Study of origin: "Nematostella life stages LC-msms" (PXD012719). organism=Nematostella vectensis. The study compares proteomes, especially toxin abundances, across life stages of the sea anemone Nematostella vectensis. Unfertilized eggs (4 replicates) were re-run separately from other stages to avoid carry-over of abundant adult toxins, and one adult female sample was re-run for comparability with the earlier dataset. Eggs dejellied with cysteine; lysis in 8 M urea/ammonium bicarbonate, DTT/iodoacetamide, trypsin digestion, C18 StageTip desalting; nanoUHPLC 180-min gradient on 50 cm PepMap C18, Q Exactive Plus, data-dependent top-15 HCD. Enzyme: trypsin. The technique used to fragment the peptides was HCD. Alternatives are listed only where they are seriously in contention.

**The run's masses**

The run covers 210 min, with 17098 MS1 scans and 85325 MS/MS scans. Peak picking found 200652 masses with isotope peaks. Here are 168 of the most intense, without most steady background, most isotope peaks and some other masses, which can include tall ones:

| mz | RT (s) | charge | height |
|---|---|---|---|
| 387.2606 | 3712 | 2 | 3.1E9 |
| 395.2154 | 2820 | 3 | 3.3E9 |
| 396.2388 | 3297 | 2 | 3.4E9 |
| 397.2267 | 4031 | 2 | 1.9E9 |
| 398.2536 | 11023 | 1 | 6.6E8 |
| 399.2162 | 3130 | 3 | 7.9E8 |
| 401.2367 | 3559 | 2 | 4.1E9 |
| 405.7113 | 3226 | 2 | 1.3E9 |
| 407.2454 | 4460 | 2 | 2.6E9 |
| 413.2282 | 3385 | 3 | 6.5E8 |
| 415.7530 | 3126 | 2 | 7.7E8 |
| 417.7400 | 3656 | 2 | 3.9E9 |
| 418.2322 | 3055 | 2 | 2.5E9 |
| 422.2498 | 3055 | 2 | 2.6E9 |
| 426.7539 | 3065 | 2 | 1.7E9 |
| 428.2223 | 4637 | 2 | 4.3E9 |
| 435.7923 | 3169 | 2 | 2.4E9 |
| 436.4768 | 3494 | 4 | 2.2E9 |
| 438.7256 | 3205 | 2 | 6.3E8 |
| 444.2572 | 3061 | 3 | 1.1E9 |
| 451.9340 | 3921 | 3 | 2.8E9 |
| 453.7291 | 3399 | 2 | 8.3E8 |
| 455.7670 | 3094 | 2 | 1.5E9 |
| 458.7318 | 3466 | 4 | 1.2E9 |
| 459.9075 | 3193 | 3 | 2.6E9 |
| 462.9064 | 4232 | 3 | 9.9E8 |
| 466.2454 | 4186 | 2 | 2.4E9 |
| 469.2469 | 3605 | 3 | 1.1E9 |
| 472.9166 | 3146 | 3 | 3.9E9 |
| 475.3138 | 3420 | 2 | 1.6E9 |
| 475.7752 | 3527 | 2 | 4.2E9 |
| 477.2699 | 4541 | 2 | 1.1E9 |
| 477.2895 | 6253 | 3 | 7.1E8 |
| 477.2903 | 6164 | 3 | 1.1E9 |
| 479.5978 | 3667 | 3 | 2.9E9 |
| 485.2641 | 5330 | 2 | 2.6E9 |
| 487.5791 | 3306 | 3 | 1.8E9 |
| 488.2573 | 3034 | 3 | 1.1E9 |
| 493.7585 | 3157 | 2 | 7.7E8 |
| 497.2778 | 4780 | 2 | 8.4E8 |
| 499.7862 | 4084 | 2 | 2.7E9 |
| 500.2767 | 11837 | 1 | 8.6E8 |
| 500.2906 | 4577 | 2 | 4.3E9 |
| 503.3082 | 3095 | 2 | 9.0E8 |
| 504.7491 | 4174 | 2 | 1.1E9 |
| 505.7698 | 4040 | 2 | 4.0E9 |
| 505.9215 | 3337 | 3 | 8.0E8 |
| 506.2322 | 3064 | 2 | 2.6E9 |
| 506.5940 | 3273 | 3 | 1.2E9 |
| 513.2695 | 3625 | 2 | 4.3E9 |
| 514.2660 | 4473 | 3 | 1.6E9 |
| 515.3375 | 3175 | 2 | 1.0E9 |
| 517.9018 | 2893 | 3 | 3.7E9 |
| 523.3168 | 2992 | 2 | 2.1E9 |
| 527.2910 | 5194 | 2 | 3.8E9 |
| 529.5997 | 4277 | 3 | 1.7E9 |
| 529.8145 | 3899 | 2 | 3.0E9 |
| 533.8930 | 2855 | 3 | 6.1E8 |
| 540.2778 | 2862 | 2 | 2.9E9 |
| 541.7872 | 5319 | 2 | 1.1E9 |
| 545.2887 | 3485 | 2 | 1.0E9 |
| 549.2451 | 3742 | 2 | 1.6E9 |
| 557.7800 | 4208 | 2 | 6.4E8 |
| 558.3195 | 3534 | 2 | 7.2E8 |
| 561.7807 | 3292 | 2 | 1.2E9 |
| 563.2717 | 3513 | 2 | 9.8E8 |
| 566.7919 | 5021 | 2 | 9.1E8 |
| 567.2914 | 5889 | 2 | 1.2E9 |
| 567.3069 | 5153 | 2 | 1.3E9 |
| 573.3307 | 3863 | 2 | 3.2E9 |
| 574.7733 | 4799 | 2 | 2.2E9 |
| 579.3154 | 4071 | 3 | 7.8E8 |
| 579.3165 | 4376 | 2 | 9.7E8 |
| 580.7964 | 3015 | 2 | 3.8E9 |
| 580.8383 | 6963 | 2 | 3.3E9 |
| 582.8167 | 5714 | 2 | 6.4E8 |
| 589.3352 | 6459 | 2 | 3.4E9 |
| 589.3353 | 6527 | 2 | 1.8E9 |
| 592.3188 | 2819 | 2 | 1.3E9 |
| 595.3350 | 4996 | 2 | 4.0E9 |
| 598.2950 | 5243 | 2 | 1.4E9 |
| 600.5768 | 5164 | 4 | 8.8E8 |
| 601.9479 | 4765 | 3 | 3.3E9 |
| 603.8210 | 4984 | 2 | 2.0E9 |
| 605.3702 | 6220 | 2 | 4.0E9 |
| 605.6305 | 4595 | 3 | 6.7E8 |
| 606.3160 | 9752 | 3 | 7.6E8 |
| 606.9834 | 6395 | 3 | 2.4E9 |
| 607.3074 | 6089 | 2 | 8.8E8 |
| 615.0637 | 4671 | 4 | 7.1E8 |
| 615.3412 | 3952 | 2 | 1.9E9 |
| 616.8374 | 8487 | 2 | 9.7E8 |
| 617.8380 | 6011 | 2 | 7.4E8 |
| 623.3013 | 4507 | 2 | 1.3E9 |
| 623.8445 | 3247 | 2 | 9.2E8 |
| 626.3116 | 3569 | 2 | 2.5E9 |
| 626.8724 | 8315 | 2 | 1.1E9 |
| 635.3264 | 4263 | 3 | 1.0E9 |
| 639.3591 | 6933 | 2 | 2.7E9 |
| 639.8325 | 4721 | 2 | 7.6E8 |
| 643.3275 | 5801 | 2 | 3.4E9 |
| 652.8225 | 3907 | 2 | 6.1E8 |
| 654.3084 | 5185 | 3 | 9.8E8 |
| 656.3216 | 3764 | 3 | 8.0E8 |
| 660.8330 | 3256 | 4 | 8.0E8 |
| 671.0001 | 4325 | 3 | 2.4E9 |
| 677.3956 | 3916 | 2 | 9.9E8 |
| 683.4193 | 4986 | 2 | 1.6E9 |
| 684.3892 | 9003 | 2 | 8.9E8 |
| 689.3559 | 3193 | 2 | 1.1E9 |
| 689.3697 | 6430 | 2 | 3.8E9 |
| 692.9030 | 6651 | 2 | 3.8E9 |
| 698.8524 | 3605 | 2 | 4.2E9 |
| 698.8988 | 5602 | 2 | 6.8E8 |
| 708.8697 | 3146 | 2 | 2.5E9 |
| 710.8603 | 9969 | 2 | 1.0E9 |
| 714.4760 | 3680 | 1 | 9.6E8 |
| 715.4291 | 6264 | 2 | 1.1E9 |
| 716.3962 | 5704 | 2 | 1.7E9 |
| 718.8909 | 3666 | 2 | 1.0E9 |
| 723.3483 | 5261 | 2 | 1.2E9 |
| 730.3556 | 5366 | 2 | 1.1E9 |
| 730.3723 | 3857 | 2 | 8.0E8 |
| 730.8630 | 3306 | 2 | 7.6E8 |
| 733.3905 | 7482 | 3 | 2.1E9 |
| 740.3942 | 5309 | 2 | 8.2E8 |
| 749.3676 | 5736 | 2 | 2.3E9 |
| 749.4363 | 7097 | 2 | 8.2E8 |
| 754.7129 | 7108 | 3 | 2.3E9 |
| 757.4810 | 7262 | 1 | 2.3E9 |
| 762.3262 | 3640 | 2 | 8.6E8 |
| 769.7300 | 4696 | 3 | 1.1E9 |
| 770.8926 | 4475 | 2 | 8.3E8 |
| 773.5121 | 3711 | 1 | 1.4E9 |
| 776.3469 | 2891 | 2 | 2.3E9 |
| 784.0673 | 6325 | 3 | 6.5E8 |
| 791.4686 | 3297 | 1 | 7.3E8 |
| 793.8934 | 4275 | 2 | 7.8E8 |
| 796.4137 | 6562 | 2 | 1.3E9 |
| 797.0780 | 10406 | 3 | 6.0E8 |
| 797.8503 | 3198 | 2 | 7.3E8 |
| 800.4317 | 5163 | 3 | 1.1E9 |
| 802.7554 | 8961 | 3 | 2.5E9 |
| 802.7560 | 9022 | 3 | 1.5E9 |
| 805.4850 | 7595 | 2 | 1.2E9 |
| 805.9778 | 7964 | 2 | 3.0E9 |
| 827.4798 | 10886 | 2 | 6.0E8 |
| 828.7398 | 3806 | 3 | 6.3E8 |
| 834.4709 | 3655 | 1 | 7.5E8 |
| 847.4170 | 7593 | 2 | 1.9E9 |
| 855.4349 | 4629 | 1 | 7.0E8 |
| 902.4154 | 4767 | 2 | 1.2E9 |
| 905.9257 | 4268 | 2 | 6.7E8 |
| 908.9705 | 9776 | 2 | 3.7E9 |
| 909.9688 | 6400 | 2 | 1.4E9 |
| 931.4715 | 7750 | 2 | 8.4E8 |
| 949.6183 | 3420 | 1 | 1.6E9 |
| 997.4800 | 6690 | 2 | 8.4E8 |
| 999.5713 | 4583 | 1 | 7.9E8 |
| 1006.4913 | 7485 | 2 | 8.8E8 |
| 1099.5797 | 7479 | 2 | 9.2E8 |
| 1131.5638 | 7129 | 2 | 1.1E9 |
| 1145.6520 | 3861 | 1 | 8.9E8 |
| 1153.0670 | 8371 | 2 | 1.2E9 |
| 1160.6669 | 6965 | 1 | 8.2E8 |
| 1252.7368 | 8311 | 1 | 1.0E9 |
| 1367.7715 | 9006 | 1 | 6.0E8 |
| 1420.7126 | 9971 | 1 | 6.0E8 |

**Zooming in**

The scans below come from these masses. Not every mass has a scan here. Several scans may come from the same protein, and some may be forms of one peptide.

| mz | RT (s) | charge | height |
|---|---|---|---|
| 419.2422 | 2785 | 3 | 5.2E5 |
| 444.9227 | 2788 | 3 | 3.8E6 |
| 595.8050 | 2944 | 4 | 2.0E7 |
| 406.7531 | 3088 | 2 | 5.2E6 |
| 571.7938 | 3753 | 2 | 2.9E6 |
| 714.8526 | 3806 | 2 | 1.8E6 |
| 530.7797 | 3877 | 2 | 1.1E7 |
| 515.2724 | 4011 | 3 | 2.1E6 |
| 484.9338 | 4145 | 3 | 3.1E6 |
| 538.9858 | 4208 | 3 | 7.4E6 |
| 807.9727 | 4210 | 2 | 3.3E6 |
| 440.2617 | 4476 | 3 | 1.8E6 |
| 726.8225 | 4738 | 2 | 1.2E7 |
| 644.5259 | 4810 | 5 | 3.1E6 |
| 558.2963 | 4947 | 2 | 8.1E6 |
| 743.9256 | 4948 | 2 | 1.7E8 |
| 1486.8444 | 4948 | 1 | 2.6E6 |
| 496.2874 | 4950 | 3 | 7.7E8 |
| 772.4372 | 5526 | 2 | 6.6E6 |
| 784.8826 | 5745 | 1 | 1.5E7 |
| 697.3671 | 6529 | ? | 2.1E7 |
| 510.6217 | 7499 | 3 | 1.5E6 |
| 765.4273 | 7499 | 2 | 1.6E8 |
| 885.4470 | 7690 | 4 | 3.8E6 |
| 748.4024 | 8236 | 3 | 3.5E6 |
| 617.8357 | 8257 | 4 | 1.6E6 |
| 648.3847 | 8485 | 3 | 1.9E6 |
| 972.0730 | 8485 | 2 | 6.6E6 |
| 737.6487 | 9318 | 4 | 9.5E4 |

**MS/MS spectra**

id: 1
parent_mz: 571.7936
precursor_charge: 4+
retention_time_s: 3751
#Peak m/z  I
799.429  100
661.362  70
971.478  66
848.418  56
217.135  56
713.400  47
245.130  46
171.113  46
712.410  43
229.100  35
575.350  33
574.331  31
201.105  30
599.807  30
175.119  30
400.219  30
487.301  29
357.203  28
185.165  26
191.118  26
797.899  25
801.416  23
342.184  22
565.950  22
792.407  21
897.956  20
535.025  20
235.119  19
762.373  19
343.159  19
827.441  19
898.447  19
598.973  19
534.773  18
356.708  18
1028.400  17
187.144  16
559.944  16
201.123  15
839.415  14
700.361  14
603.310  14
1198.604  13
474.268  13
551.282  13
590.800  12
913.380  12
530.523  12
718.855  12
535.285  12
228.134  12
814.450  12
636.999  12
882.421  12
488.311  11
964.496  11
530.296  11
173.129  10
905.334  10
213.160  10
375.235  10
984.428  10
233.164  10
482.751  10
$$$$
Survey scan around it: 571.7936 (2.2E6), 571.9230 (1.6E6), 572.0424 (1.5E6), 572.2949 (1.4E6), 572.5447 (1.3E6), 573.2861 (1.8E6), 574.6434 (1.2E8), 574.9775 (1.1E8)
Interpreted peaks: -
Interpretation: none found

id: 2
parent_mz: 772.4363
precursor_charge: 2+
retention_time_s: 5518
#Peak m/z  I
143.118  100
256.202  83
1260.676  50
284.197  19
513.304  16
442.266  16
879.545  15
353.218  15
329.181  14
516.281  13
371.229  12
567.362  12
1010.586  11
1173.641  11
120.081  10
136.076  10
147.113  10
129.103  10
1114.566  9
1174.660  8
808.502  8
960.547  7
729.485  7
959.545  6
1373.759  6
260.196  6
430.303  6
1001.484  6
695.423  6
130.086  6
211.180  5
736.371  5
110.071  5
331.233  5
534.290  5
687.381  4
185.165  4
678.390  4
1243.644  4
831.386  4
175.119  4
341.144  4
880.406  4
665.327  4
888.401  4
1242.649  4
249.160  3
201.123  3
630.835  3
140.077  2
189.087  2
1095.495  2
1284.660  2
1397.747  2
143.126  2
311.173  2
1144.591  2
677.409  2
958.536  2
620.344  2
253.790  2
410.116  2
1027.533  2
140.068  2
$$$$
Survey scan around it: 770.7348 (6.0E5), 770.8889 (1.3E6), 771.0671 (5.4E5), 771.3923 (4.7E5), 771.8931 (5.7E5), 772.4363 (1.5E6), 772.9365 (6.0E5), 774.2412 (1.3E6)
Interpreted peaks: 143.118: a1, 256.202: a2, 1260.676: y11, 284.197: b2, 879.545: y8, 353.218: b3-18, 516.281: b4-18, 371.229: b3, 567.362: y5, 1010.586: y9, 1173.641: y10, 136.076: immonium Y, 147.113: y1, 129.103: y1-18, 1114.566: b9, 808.502: y7, 1373.759: y12, 260.196: y2, 430.303: y4, 695.423: y6, 130.086: y1-17, 736.371: b6, 110.071: immonium H, 534.290: b4, 687.381: y12^2+, 678.390: y6-17, 1243.644: y11-17, 665.327: b5, 1242.649: y11-18, 201.123: internal IS, 630.835: y11^2+, 1284.660: b11, 1397.747: b12
Interpretation: (+57.02)-IISYMAIQHGLIK, likely, 75%

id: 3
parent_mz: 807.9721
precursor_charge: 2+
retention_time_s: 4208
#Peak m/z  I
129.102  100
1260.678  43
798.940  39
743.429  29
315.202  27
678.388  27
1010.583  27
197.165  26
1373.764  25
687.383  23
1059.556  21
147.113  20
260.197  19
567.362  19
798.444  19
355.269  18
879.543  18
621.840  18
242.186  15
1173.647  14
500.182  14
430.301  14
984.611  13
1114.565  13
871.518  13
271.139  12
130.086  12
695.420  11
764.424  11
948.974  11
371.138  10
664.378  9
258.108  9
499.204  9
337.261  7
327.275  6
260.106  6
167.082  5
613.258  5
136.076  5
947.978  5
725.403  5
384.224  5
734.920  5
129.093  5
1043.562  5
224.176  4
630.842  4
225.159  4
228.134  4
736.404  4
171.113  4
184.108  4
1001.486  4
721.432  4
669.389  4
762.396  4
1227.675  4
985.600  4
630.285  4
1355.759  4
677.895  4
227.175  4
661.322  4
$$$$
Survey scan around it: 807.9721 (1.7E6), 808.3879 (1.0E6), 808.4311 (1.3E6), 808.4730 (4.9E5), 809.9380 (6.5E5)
Interpreted peaks: 129.102: y1-18, 1260.678: y11, 678.388: b12^2+, 1010.583: y9, 1373.764: y12, 687.383: y12^2+, 147.113: y1, 260.197: y2, 567.362: y5, 355.269: b3, 879.543: y8, 621.840: b11^2+, 242.186: b2, 1173.647: y10, 430.301: y4, 130.086: y1-17, 695.420: y6, 337.261: b3-18, 327.275: a3, 136.076: immonium Y, 734.920: b13^2+, 224.176: b2-18, 630.842: y11^2+, 225.159: b2-17, 736.404: b6, 171.113: internal GL, 1355.759: b12, 227.175: internal II
Interpretation: KIISYMAIQHGLIK, confident, 99%

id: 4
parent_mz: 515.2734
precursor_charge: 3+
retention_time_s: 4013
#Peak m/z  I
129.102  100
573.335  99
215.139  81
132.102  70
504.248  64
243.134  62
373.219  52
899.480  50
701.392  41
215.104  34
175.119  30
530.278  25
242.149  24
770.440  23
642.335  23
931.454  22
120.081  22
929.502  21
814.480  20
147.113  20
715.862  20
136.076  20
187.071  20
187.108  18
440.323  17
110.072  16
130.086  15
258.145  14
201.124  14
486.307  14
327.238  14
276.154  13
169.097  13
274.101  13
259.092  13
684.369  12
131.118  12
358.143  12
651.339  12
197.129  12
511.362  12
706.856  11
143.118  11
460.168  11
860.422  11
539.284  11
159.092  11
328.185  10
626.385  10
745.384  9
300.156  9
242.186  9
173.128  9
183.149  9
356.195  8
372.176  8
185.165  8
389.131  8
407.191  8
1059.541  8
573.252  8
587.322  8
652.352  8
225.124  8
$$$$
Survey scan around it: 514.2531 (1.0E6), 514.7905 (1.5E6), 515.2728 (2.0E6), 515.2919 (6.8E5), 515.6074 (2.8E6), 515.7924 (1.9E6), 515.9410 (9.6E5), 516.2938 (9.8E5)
Interpreted peaks: 129.102: y1-18, 215.139: a2, 504.248: y4, 243.134: b2, 530.278: y9^2+, 642.335: y11-18^2+, 931.454: y8, 147.113: y1, 715.862: y12^2+, 130.086: y1-17, 258.145: y2-18, 276.154: y2, 358.143: internal PME, 651.339: y11^2+, 706.856: y12-18^2+, 860.422: y7, 745.384: y6, 300.156: internal ADL, 372.176: b3, 407.191: y3, 1059.541: y9, 225.124: b2-18
Interpretation: LEEIKADLQPMEK, confident, 99%
Probably co-isolated: VDLQSLPTR (2+), giving 175.119: y1, 215.104: b2, 328.185: b3, 373.219: y3, 573.335: y5, 701.392: y6, 814.480: y7, 929.502: y8

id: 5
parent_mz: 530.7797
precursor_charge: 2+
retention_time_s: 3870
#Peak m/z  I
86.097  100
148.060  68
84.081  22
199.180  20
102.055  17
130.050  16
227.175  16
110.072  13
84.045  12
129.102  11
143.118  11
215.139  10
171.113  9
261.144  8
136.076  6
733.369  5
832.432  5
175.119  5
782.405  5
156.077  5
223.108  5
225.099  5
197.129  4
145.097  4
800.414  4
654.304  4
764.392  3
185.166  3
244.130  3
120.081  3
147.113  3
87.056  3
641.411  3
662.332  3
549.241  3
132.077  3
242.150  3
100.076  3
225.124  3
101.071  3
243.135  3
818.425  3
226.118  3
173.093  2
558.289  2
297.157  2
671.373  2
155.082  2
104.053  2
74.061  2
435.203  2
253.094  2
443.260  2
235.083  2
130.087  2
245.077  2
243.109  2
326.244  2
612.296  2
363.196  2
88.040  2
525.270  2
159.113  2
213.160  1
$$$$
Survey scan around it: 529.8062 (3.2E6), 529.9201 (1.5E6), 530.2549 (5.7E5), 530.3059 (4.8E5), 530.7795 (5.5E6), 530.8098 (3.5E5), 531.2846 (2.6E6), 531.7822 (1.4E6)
Interpreted peaks: -
Interpretation: no reliable match

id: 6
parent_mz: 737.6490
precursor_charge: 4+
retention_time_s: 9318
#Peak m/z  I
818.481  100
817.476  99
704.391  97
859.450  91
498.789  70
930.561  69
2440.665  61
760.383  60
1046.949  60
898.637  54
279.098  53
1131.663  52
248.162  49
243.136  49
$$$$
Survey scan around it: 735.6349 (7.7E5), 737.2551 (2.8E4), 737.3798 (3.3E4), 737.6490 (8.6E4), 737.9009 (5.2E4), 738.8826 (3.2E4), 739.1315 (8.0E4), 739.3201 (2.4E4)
Interpreted peaks: 818.481: y7 isotope, 817.476: y7, 704.391: y6, 859.450: b8, 930.561: y8, 760.383: b7, 279.098: b2, 248.162: y2
Interpretation: YDLPASLVILSESNEVANTLLTQQVTK isolated at M+1, probable, 85%

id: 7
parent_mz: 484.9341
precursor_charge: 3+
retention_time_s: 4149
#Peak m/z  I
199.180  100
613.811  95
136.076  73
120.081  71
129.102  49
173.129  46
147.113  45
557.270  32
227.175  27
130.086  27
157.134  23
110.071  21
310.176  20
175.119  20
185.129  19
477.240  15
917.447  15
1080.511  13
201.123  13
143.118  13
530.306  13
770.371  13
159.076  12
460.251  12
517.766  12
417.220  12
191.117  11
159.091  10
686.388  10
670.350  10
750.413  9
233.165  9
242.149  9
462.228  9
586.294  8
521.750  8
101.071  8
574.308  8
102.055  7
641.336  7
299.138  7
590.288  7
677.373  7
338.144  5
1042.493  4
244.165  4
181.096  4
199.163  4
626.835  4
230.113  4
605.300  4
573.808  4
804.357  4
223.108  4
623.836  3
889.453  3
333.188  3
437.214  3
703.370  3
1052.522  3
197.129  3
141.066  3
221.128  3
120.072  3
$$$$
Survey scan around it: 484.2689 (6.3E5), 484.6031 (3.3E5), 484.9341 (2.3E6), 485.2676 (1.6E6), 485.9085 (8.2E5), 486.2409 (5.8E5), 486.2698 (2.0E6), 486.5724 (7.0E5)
Interpreted peaks: 199.180: a2, 613.811: y10^2+, 136.076: immonium Y, 120.081: immonium F, 129.102: y1-18, 147.113: y1, 557.270: y9^2+, 227.175: b2, 130.086: y1-17, 157.134: internal LA-28, 310.176: y2, 185.129: internal LA, 670.350: y11^2+, 521.750: y8^2+, 102.055: immonium E, 1042.493: y8, 605.300: y10-17^2+
Interpretation: LILAANRDEFYK, confident, 99%

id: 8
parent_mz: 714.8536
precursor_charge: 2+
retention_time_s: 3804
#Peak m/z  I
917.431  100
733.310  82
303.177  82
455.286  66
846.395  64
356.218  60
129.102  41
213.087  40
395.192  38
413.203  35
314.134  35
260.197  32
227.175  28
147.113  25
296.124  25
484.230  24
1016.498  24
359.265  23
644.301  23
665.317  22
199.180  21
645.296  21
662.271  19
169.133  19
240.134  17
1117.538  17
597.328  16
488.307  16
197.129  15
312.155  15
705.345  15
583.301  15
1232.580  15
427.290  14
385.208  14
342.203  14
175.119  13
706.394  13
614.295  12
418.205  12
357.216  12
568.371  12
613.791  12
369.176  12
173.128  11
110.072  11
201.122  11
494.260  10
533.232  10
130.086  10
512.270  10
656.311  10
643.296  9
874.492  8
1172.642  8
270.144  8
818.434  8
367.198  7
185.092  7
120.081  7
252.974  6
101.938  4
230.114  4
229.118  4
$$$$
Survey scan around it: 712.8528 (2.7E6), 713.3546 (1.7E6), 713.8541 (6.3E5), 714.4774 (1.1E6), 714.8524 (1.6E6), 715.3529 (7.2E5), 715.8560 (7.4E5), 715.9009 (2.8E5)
Interpreted peaks: 917.431: y8, 733.310: y6, 303.177: y2, 846.395: y7, 213.087: internal PD, 395.192: b4-18, 413.203: b4, 314.134: internal PDT, 296.124: internal PDT-18, 1016.498: y9, 665.317: y12^2+, 662.271: y5, 169.133: a2, 1117.538: y10, 597.328: internal PDTVAI, 197.129: b2, 312.155: b3, 583.301: b6, 1232.580: y11, 385.208: a4, 175.119: y1, 418.205: y3, 173.128: internal TV-28, 201.122: internal TV, 494.260: b5-18, 533.232: y4, 512.270: b5, 656.311: y12-18^2+, 185.092: internal PD-28
Interpretation: VPDTVAIAEDDQR, confident, 99%

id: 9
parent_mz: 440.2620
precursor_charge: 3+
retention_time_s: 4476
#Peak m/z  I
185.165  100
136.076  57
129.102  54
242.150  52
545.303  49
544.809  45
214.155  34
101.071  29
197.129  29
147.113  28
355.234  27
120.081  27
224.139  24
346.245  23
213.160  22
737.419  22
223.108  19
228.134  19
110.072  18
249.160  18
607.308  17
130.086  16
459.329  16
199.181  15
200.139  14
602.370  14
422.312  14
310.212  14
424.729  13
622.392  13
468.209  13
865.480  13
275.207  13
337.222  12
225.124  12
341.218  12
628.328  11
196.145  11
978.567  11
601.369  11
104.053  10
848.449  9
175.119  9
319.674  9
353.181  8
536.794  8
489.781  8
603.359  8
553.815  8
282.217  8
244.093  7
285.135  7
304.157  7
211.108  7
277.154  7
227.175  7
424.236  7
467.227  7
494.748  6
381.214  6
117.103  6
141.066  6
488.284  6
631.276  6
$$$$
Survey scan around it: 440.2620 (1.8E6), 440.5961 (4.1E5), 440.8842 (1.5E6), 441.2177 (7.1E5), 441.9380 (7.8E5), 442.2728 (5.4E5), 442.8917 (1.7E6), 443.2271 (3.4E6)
Interpreted peaks: 185.165: a2, 136.076: immonium Y, 129.102: y1-18, 242.150: internal QL, 545.303: y9-17^2+, 544.809: y9-18^2+, 214.155: internal QL-28, 101.071: immonium Q, 147.113: y1, 346.245: y3, 213.160: b2, 737.419: y6, 228.134: internal VQ, 249.160: internal YL-28, 130.086: y1-17, 459.329: y4, 200.139: internal AK, 424.729: y7-17^2+, 622.392: y5, 865.480: y7, 275.207: y2, 341.218: b3, 978.567: y8, 848.449: y7-17, 489.781: y8^2+, 553.815: y9^2+, 244.093: internal QD, 277.154: internal YL, 424.236: y7-18^2+
Interpretation: LVQLQDYLAKK, confident, 99%

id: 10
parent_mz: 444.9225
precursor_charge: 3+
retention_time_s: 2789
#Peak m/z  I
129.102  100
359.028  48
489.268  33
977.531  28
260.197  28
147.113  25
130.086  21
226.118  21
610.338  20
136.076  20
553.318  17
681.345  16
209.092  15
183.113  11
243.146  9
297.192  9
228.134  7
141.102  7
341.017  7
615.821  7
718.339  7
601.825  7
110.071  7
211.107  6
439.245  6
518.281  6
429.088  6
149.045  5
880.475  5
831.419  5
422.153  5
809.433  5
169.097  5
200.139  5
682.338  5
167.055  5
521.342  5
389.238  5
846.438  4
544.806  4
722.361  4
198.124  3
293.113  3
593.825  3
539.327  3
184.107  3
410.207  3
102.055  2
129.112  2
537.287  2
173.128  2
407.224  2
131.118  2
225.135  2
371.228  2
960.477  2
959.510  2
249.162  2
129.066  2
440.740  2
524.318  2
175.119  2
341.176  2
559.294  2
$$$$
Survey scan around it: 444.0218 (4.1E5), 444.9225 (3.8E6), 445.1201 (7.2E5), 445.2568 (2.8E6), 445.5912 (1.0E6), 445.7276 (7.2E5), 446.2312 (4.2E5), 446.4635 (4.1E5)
Interpreted peaks: 129.102: y1-18, 489.268: y8^2+, 977.531: y8, 260.197: y2, 147.113: y1, 130.086: y1-17, 610.338: y10^2+, 136.076: immonium Y, 553.318: y9^2+, 681.345: y5, 243.146: internal NK, 297.192: internal KPA, 228.134: b2, 141.102: internal PA-28, 718.339: internal PAKYEE, 601.825: y10-17^2+, 211.107: b2-17, 439.245: precursor-17^3+, 518.281: y4, 880.475: y7, 422.153: internal YEE, 809.433: y6, 169.097: internal PA, 200.139: a2, 389.238: y3, 544.806: y9-17^2+, 293.113: internal YE, 593.825: b10^2+, 102.055: immonium E, 537.287: b9^2+, 407.224: y10^3+, 371.228: y3-18, 959.510: y8-18, 440.740: y7^2+, 524.318: b5, 341.176: y5^2+
Interpretation: LNKPAKYEEIK, possible, 60% / LKNPAKYEEIK, unlikely, 15%

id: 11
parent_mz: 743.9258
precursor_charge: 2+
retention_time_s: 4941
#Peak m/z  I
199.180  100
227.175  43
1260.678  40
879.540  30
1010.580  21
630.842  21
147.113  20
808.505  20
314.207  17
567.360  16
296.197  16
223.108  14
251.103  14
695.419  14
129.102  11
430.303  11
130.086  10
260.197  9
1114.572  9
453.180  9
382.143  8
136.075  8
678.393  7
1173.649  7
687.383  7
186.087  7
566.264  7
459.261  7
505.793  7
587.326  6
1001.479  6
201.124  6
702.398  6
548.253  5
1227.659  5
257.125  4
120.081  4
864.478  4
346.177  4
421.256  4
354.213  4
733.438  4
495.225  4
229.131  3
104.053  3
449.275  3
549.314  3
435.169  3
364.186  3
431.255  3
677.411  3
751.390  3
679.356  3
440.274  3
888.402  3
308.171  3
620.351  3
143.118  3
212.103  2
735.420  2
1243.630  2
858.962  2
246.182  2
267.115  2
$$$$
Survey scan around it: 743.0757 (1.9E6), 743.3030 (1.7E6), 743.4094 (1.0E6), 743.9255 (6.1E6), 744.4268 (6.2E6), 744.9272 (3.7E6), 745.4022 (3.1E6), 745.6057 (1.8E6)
Compared with scan 3, this peptide measures about 128.09 Da lighter. Recurring here: that scan's y5, y6, y8, y9, y10, y11, y11^2+ and y12^2+. Shifted by that mass: that scan's b3 to 227.175 (b2 here), b12 to 1227.659 (b11 here).
Interpreted peaks: 199.180: a2, 227.175: b2, 1260.678: y11, 879.540: y8, 1010.580: y9, 630.842: y11^2+, 147.113: y1, 808.505: y7, 314.207: b3, 567.360: y5, 296.197: b3-18, 223.108: internal SY-28, 251.103: internal SY, 695.419: y6, 129.102: y1-18, 430.303: y4, 130.086: y1-17, 260.197: y2, 1114.572: b10, 453.180: internal SYMA, 382.143: internal SYM, 136.075: immonium Y, 678.393: y6-17, 1173.649: y10, 687.383: y12^2+, 459.261: b4-18, 505.793: y9^2+, 587.326: y10^2+, 201.124: internal IS, 1227.659: b11, 346.177: internal ISY-18, 421.256: internal HGLI, 495.225: internal ISYM, 104.053: immonium M, 364.186: internal ISY, 440.274: y8^2+, 308.171: internal HGL, 735.420: precursor-17^2+
Interpretation: IISYMAIQHGLIK, confident, 99%

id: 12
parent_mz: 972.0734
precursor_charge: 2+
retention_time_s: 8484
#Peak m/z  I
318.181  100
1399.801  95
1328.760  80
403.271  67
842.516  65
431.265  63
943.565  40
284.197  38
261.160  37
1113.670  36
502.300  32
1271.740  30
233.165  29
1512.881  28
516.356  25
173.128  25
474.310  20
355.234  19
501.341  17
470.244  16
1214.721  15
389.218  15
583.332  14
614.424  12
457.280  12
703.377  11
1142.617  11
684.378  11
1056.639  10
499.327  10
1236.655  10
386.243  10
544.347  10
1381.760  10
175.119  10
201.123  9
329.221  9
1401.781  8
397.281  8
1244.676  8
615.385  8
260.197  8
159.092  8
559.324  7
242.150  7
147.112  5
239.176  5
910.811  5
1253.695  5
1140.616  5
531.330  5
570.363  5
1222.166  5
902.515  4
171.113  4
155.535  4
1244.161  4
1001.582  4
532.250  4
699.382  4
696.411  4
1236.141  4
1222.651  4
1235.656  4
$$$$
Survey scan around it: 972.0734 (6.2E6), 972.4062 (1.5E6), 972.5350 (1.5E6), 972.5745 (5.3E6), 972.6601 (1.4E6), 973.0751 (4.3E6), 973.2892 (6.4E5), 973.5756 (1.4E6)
Interpreted peaks: 318.181: b3, 1399.801: y14, 1328.760: y13, 403.271: a4, 842.516: y7, 431.265: b4, 943.565: y8, 284.197: internal LGL, 261.160: b2, 1113.670: y10, 1271.740: y12, 233.165: a2, 1512.881: y15, 516.356: a5, 355.234: internal LQI, 501.341: y4, 470.244: internal PMLQ, 1214.721: y11, 614.424: y5, 1056.639: y9, 544.347: b5, 397.281: internal LGLI, 615.385: b6, 260.197: y2, 242.150: internal LQ, 147.112: y1, 171.113: internal LG, 696.411: internal PMLQII
Interpretation: FLGLIAGGTGITPMLQIIK, confident, 99%

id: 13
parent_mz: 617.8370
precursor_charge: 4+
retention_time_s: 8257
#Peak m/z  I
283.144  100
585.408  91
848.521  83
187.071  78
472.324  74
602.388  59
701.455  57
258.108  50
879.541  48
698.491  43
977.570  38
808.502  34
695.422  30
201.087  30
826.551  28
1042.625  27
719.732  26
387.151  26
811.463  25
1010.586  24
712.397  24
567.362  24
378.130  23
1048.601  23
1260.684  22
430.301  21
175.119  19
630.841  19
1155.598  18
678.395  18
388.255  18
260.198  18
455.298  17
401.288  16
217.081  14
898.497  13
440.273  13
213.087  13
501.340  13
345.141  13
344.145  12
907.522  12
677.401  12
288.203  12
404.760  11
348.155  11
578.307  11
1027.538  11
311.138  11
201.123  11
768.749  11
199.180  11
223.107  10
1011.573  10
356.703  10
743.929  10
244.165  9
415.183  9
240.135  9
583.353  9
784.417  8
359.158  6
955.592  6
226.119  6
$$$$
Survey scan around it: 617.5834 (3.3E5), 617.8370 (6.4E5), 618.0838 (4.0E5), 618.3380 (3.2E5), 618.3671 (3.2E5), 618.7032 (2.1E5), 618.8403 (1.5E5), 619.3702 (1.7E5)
Compared with scan 3, this peptide measures about 853.39 Da heavier. Shared peaks include that scan's y2, y4, y5, y6 and y8.
Interpreted peaks: 283.144: a2, 879.541: y8, 808.502: y7, 695.422: y6, 567.362: y5, 430.301: y4, 678.395: y6-17, 260.198: y2, 440.273: y8^2+, 404.760: y7^2+, 311.138: b2
Interpretation: YFDVIAQ(+0.98)KIISYM(+15.99)AIQHGLIK, possible, 55% / YFDVIAQKIISYM(+15.99)AIQHGLIK isolated at M+1, unlikely, 25%

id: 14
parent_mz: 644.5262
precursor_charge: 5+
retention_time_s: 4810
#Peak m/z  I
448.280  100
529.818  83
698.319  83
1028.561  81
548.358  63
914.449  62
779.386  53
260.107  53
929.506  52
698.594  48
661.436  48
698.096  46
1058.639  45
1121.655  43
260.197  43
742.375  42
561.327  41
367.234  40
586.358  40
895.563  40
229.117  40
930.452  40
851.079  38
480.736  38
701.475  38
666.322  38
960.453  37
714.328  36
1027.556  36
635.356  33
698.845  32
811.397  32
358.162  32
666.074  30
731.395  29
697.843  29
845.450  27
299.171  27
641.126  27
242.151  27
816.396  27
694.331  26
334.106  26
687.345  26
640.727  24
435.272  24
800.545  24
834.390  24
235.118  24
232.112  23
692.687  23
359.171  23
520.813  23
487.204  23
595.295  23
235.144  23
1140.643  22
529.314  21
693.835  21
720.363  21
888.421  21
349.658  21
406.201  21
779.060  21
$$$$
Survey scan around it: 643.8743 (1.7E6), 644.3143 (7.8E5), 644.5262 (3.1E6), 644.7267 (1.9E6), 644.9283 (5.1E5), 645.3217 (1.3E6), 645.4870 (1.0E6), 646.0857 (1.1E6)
Interpreted peaks: 448.280: y7^2+, 548.358: y4, 661.436: y5, 1121.655: y9, 561.327: y9^2+, 895.563: y7, 299.171: b3, 242.151: b2, 687.345: b12-18^2+, 640.727: precursor-18^5+, 435.272: y3, 834.390: b14-18^2+, 779.060: y18^3+
Interpretation: QIGIQQSQGWQHYMHHHPEPHIILFR isolated at M+1, probable, 85%

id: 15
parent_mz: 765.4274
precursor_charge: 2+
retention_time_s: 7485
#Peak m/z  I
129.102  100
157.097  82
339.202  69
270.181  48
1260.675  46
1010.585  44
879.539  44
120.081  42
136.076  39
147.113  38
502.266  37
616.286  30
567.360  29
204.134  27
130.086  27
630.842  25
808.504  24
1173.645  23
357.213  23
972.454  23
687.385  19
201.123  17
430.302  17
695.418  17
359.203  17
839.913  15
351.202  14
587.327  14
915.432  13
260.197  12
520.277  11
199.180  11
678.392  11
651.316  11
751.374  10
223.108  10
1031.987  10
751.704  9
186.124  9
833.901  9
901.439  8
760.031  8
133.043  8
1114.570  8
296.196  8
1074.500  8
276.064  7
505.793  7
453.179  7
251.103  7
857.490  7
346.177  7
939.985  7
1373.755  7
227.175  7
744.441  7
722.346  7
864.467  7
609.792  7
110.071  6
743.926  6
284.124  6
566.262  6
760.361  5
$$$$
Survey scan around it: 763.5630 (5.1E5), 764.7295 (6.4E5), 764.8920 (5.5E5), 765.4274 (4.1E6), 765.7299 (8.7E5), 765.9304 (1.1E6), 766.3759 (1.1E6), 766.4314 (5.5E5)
Against scan 11, this peptide measures about 43.00 Da heavier. Shared peaks include scan 11's y8, y9, y9^2+, y10, y10^2+, y11, y11^2+ and y12^2+. Moved by the same mass: that scan's b2 to 270.181, b3 to 357.213.
Interpreted peaks: 129.102: a1, 157.097: b1, 339.202: b3-18, 270.181: b2, 1260.675: y11, 1010.585: y9, 879.539: y8, 136.076: immonium Y, 147.113: y1, 502.266: b4-18, 567.360: y5, 130.086: y1-17, 630.842: y11^2+, 808.504: y7, 1173.645: y10, 357.213: b3, 687.385: y12^2+, 201.123: internal IS, 430.302: y4, 695.418: y6, 587.327: y10^2+, 260.197: y2, 520.277: b4, 199.180: internal LI-28, 678.392: y6-17, 651.316: b5, 223.108: internal SY-28, 505.793: y9^2+, 453.179: internal SYMA, 251.103: internal SY, 1373.755: y12, 227.175: internal LI, 110.071: immonium H
Interpretation: (+43.01)-IISYMAIQHGLIK, probable, 90%

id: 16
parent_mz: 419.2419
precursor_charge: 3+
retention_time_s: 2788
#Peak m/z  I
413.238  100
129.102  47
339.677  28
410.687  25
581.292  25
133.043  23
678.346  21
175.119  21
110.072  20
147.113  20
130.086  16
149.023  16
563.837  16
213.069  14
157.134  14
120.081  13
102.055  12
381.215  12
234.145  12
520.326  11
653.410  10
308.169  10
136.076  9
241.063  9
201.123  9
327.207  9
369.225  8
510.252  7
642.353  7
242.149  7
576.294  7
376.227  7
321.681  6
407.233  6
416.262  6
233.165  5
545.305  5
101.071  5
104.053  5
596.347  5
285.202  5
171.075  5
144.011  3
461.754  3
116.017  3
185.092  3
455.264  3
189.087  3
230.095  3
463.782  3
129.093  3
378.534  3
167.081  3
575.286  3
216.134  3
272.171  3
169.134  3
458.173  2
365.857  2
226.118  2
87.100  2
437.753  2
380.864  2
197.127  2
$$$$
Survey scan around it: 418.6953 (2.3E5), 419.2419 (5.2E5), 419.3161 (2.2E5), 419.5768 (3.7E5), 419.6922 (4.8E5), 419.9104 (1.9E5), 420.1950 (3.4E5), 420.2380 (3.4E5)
Interpreted peaks: 413.238: precursor-18^3+, 175.119: y1, 563.837: y9^2+, 102.055: a1, 520.326: y8^2+, 642.353: y5, 376.227: y9^3+, 321.681: y5^2+, 416.262: y3, 545.305: y4, 101.071: immonium Q, 596.347: b5-18, 455.264: y7-17^2+, 189.087: a2, 463.782: y7^2+
Interpretation: ESIRKPEQLR, confident, 99%

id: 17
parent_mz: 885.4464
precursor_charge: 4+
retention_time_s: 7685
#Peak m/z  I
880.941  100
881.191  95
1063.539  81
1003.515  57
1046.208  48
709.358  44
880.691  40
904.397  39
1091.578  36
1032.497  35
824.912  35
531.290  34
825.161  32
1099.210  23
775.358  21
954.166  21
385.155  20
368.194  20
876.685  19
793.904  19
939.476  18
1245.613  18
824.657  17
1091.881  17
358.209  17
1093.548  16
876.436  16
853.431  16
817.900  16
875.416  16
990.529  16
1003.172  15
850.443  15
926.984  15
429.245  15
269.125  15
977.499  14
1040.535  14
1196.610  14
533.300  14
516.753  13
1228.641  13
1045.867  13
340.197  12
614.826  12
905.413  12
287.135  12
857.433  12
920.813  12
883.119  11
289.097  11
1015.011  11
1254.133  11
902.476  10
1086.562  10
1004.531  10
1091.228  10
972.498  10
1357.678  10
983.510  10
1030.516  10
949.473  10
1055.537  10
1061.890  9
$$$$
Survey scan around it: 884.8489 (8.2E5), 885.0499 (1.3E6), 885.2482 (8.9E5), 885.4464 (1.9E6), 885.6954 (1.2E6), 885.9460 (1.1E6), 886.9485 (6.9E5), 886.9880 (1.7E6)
Interpreted peaks: 880.941: precursor-17^4+, 881.191: precursor-17^4+ isotope, 1003.515: b25^3+ isotope, 1046.208: y27^3+ isotope, 880.691: precursor-18^4+, 904.397: y8, 1032.497: y9, 824.912: y28^4+ isotope, 531.290: y5, 825.161: y28^4+ 2nd isotope, 1099.210: y28^3+, 775.358: y7, 954.166: y25^3+, 385.155: b3-18, 939.476: y16^2+, 1245.613: y11, 824.657: y28^4+, 817.900: y14^2+, 875.416: y15^2+, 1003.172: b25^3+, 516.753: y9^2+, 1045.867: y27^3+, 287.135: y2-17, 1030.516: b8-18
Interpretation: ELC(+57.02)QFTLRPLSESVKDFIENVKEEDGGIER isolated at M+1, probable, 90%

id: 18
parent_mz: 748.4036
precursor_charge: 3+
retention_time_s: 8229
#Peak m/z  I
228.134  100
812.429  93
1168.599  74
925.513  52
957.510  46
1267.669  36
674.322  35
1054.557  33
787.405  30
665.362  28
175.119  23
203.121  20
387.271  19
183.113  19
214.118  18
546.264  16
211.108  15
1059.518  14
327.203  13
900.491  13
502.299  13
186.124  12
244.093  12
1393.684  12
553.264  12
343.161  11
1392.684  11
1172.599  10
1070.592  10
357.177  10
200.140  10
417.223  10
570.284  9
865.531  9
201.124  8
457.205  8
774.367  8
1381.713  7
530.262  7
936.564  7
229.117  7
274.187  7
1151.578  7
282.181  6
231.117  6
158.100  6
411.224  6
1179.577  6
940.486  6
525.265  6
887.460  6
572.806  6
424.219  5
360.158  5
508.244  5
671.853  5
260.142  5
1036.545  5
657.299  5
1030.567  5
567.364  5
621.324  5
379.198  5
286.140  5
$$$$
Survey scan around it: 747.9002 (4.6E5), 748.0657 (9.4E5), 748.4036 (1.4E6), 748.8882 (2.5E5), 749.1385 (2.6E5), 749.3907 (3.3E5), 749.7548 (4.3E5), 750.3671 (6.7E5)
Interpreted peaks: 957.510: y8, 1267.669: b12-18, 674.322: y5, 787.405: y6, 175.119: y1, 546.264: y4, 1059.518: b10, 900.491: y7, 1172.599: b11, 1070.592: y9, 417.223: y3, 530.262: b10^2+, 940.486: y8-17, 887.460: b8, 671.853: b13^2+, 657.299: y5-17, 286.140: internal LDG
Interpretation: SMDKQALLDGLLGLLQENQR isolated at M+1, confident, 99%

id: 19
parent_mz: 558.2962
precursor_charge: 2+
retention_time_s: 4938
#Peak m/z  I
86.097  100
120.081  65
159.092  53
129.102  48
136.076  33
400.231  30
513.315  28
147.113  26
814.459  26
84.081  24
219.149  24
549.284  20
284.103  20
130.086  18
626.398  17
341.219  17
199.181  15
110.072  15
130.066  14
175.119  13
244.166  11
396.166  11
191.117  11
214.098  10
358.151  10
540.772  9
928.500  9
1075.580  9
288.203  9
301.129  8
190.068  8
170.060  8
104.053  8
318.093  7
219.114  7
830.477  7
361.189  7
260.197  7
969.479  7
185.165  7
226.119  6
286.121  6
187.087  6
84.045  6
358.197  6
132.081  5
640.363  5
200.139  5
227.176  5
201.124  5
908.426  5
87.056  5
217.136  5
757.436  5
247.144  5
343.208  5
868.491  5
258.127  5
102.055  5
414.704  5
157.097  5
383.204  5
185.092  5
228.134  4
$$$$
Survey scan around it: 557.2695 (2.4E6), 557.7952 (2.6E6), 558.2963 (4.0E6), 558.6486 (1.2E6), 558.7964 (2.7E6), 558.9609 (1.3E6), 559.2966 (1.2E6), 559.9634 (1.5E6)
Interpreted peaks: -
Interpretation: unidentified

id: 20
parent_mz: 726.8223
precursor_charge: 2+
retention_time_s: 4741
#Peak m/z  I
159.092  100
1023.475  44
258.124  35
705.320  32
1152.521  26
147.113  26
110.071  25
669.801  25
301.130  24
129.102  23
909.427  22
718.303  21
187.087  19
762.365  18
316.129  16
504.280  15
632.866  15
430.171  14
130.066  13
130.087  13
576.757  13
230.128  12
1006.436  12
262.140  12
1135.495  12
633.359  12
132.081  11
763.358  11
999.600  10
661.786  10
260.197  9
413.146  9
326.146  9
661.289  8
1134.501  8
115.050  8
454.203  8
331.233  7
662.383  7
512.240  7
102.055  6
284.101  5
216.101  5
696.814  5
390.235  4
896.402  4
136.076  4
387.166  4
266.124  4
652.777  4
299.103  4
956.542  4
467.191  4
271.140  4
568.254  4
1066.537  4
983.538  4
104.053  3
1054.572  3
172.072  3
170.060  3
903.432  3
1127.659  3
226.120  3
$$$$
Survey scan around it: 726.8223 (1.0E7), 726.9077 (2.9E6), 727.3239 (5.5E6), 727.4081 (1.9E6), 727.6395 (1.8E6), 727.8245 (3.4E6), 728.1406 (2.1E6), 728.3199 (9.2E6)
Interpreted peaks: 159.092: immonium W, 1023.475: y8, 1152.521: y9, 147.113: y1, 669.801: y10^2+, 301.130: b2, 129.102: y1-18, 909.427: y7, 718.303: precursor-17^2+, 762.365: y6, 316.129: internal WE, 504.280: y4, 430.171: b3, 130.087: y1-17, 576.757: y9^2+, 1006.436: y8-17, 262.140: y2, 1135.495: y9-17, 661.786: y10-17^2+ isotope, 661.289: y10-17^2+, 1134.501: y9-18, 115.050: b1, 512.240: y8^2+, 102.055: immonium E, 390.235: y3, 568.254: y9-17^2+
Interpretation: (+43.01)-AWENFEENKDK, likely, 70%

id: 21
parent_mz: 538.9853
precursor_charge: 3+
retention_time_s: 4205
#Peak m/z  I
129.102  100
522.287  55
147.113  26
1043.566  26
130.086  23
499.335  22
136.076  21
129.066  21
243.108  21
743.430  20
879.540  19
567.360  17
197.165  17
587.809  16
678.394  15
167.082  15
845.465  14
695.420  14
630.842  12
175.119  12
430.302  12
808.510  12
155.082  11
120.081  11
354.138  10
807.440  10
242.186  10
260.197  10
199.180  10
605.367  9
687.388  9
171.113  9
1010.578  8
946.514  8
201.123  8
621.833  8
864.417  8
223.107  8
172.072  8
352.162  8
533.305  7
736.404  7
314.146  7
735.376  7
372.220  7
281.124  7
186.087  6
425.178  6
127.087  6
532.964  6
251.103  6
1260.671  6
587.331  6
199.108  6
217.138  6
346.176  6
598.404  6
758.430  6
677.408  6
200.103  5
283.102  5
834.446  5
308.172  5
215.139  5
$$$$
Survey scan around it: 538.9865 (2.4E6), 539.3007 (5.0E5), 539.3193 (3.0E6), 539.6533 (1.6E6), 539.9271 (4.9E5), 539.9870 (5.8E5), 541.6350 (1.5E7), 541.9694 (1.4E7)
The same neutral mass as scan 3, at another charge and at about the same time. The peaks in common include that scan's y4, y5, y6, y8, y9, y11, y11^2+ and y12^2+.
Interpreted peaks: 129.102: y1-18, 147.113: y1, 130.086: y1-17, 136.076: immonium Y, 879.540: y8, 567.360: y5, 678.394: y6-17, 695.420: y6, 630.842: y11^2+, 430.302: y4, 808.510: y7, 807.440: b7, 242.186: b2, 260.197: y2, 605.367: b5, 687.388: y12^2+, 1010.578: y9, 621.833: b11^2+, 533.305: precursor-17^3+, 736.404: b6, 1260.671: y11, 587.331: y10^2+, 308.172: internal HGL
Interpretation: KIISYMAIQHGLIK, confident, 99%

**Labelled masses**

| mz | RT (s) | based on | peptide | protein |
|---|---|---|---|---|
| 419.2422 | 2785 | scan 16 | ESIRKPEQLR | NADH-cytochrome b5 reductase (A7S8X8) |
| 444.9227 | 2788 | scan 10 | LNKPAKYEEIK (uncertain) | - |
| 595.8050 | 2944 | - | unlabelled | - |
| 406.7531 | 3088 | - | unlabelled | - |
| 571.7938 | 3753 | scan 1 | unlabelled | - |
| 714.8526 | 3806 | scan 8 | VPDTVAIAEDDQR | Calcium uniporter protein (A7SWC7) |
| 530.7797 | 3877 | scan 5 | unlabelled | - |
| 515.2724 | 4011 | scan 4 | LEEIKADLQPMEK | Calcium uniporter protein (A7SWC7) |
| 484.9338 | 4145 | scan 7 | LILAANRDEFYK | Transport and Golgi organization protein 2 homolog (A7SAI6) |
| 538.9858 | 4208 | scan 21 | KIISYMAIQHGLIK | Uncharacterized protein (A7SYQ0) |
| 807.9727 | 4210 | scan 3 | KIISYMAIQHGLIK | Uncharacterized protein (A7SYQ0) |
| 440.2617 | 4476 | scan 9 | LVQLQDYLAKK | Uncharacterized protein (A7SYQ0) |
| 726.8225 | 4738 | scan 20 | (+43.01)-AWENFEENKDK (uncertain) | Uncharacterized protein (A7SYQ0), if the peptide is right |
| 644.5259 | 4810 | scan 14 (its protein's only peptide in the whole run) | QIGIQQSQGWQHYMHHHPEPHIILFR isolated at M+1 | Cyclin-dependent kinases regulatory subunit (A7SPG3) (rests on one peptide) |
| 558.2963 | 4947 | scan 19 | unlabelled | - |
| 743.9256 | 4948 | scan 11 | IISYMAIQHGLIK | Uncharacterized protein (A7SYQ0) |
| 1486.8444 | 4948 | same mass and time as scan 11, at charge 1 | IISYMAIQHGLIK | Uncharacterized protein (A7SYQ0) |
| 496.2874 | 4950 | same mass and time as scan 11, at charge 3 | IISYMAIQHGLIK | Uncharacterized protein (A7SYQ0) |
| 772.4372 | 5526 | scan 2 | (+57.02)-IISYMAIQHGLIK (uncertain) | Uncharacterized protein (A7SYQ0), if the peptide is right |
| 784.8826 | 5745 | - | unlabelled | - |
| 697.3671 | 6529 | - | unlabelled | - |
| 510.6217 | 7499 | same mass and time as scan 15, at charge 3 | (+43.01)-IISYMAIQHGLIK | Uncharacterized protein (A7SYQ0) |
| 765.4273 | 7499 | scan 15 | (+43.01)-IISYMAIQHGLIK | Uncharacterized protein (A7SYQ0) |
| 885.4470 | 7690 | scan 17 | ELC(+57.02)QFTLRPLSESVKDFIENVKEEDGGIER isolated at M+1 | Calcium uniporter protein (A7SWC7) |
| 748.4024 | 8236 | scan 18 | SMDKQALLDGLLGLLQENQR isolated at M+1 | Transport and Golgi organization protein 2 homolog (A7SAI6) |
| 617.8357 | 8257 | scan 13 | YFDVIAQ(+0.98)KIISYM(+15.99)AIQHGLIK (uncertain) | Uncharacterized protein (A7SYQ0), if the peptide is right |
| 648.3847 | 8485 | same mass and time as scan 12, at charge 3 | FLGLIAGGTGITPMLQIIK | NADH-cytochrome b5 reductase (A7S8X8) |
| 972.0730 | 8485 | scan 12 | FLGLIAGGTGITPMLQIIK | NADH-cytochrome b5 reductase (A7S8X8) |
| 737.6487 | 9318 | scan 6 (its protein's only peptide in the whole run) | YDLPASLVILSESNEVANTLLTQQVTK isolated at M+1 | PAT complex subunit CCDC47 (A7RYA4) (rests on one peptide) |

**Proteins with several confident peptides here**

- Scans 3, 9, 11, 15 and 21: 3 peptides of Uncharacterized protein (NEMVEDRAFT_v1g248130, A7SYQ0). These scans cover residues 73-86 and 157-167 of its 182 residues. Scans 2, 13 and 20 may belong here too.
- Scans 4, 8 and 17: 3 peptides of Calcium uniporter protein (NEMVEDRAFT_v1g227549, A7SWC7). These scans cover residues 69-98, 136-148 and 181-193 of its 327 residues.
- Scans 7 and 18: 2 peptides of Transport and Golgi organization protein 2 homolog (NEMVEDRAFT_v1g243974, A7SAI6). These scans cover residues 19-30 and 184-203 of its 290 residues.
- Scans 12 and 16: 2 peptides of NADH-cytochrome b5 reductase (NEMVEDRAFT_v1g167869, A7S8X8). These scans cover residues 162-171 and 175-193 of its 303 residues.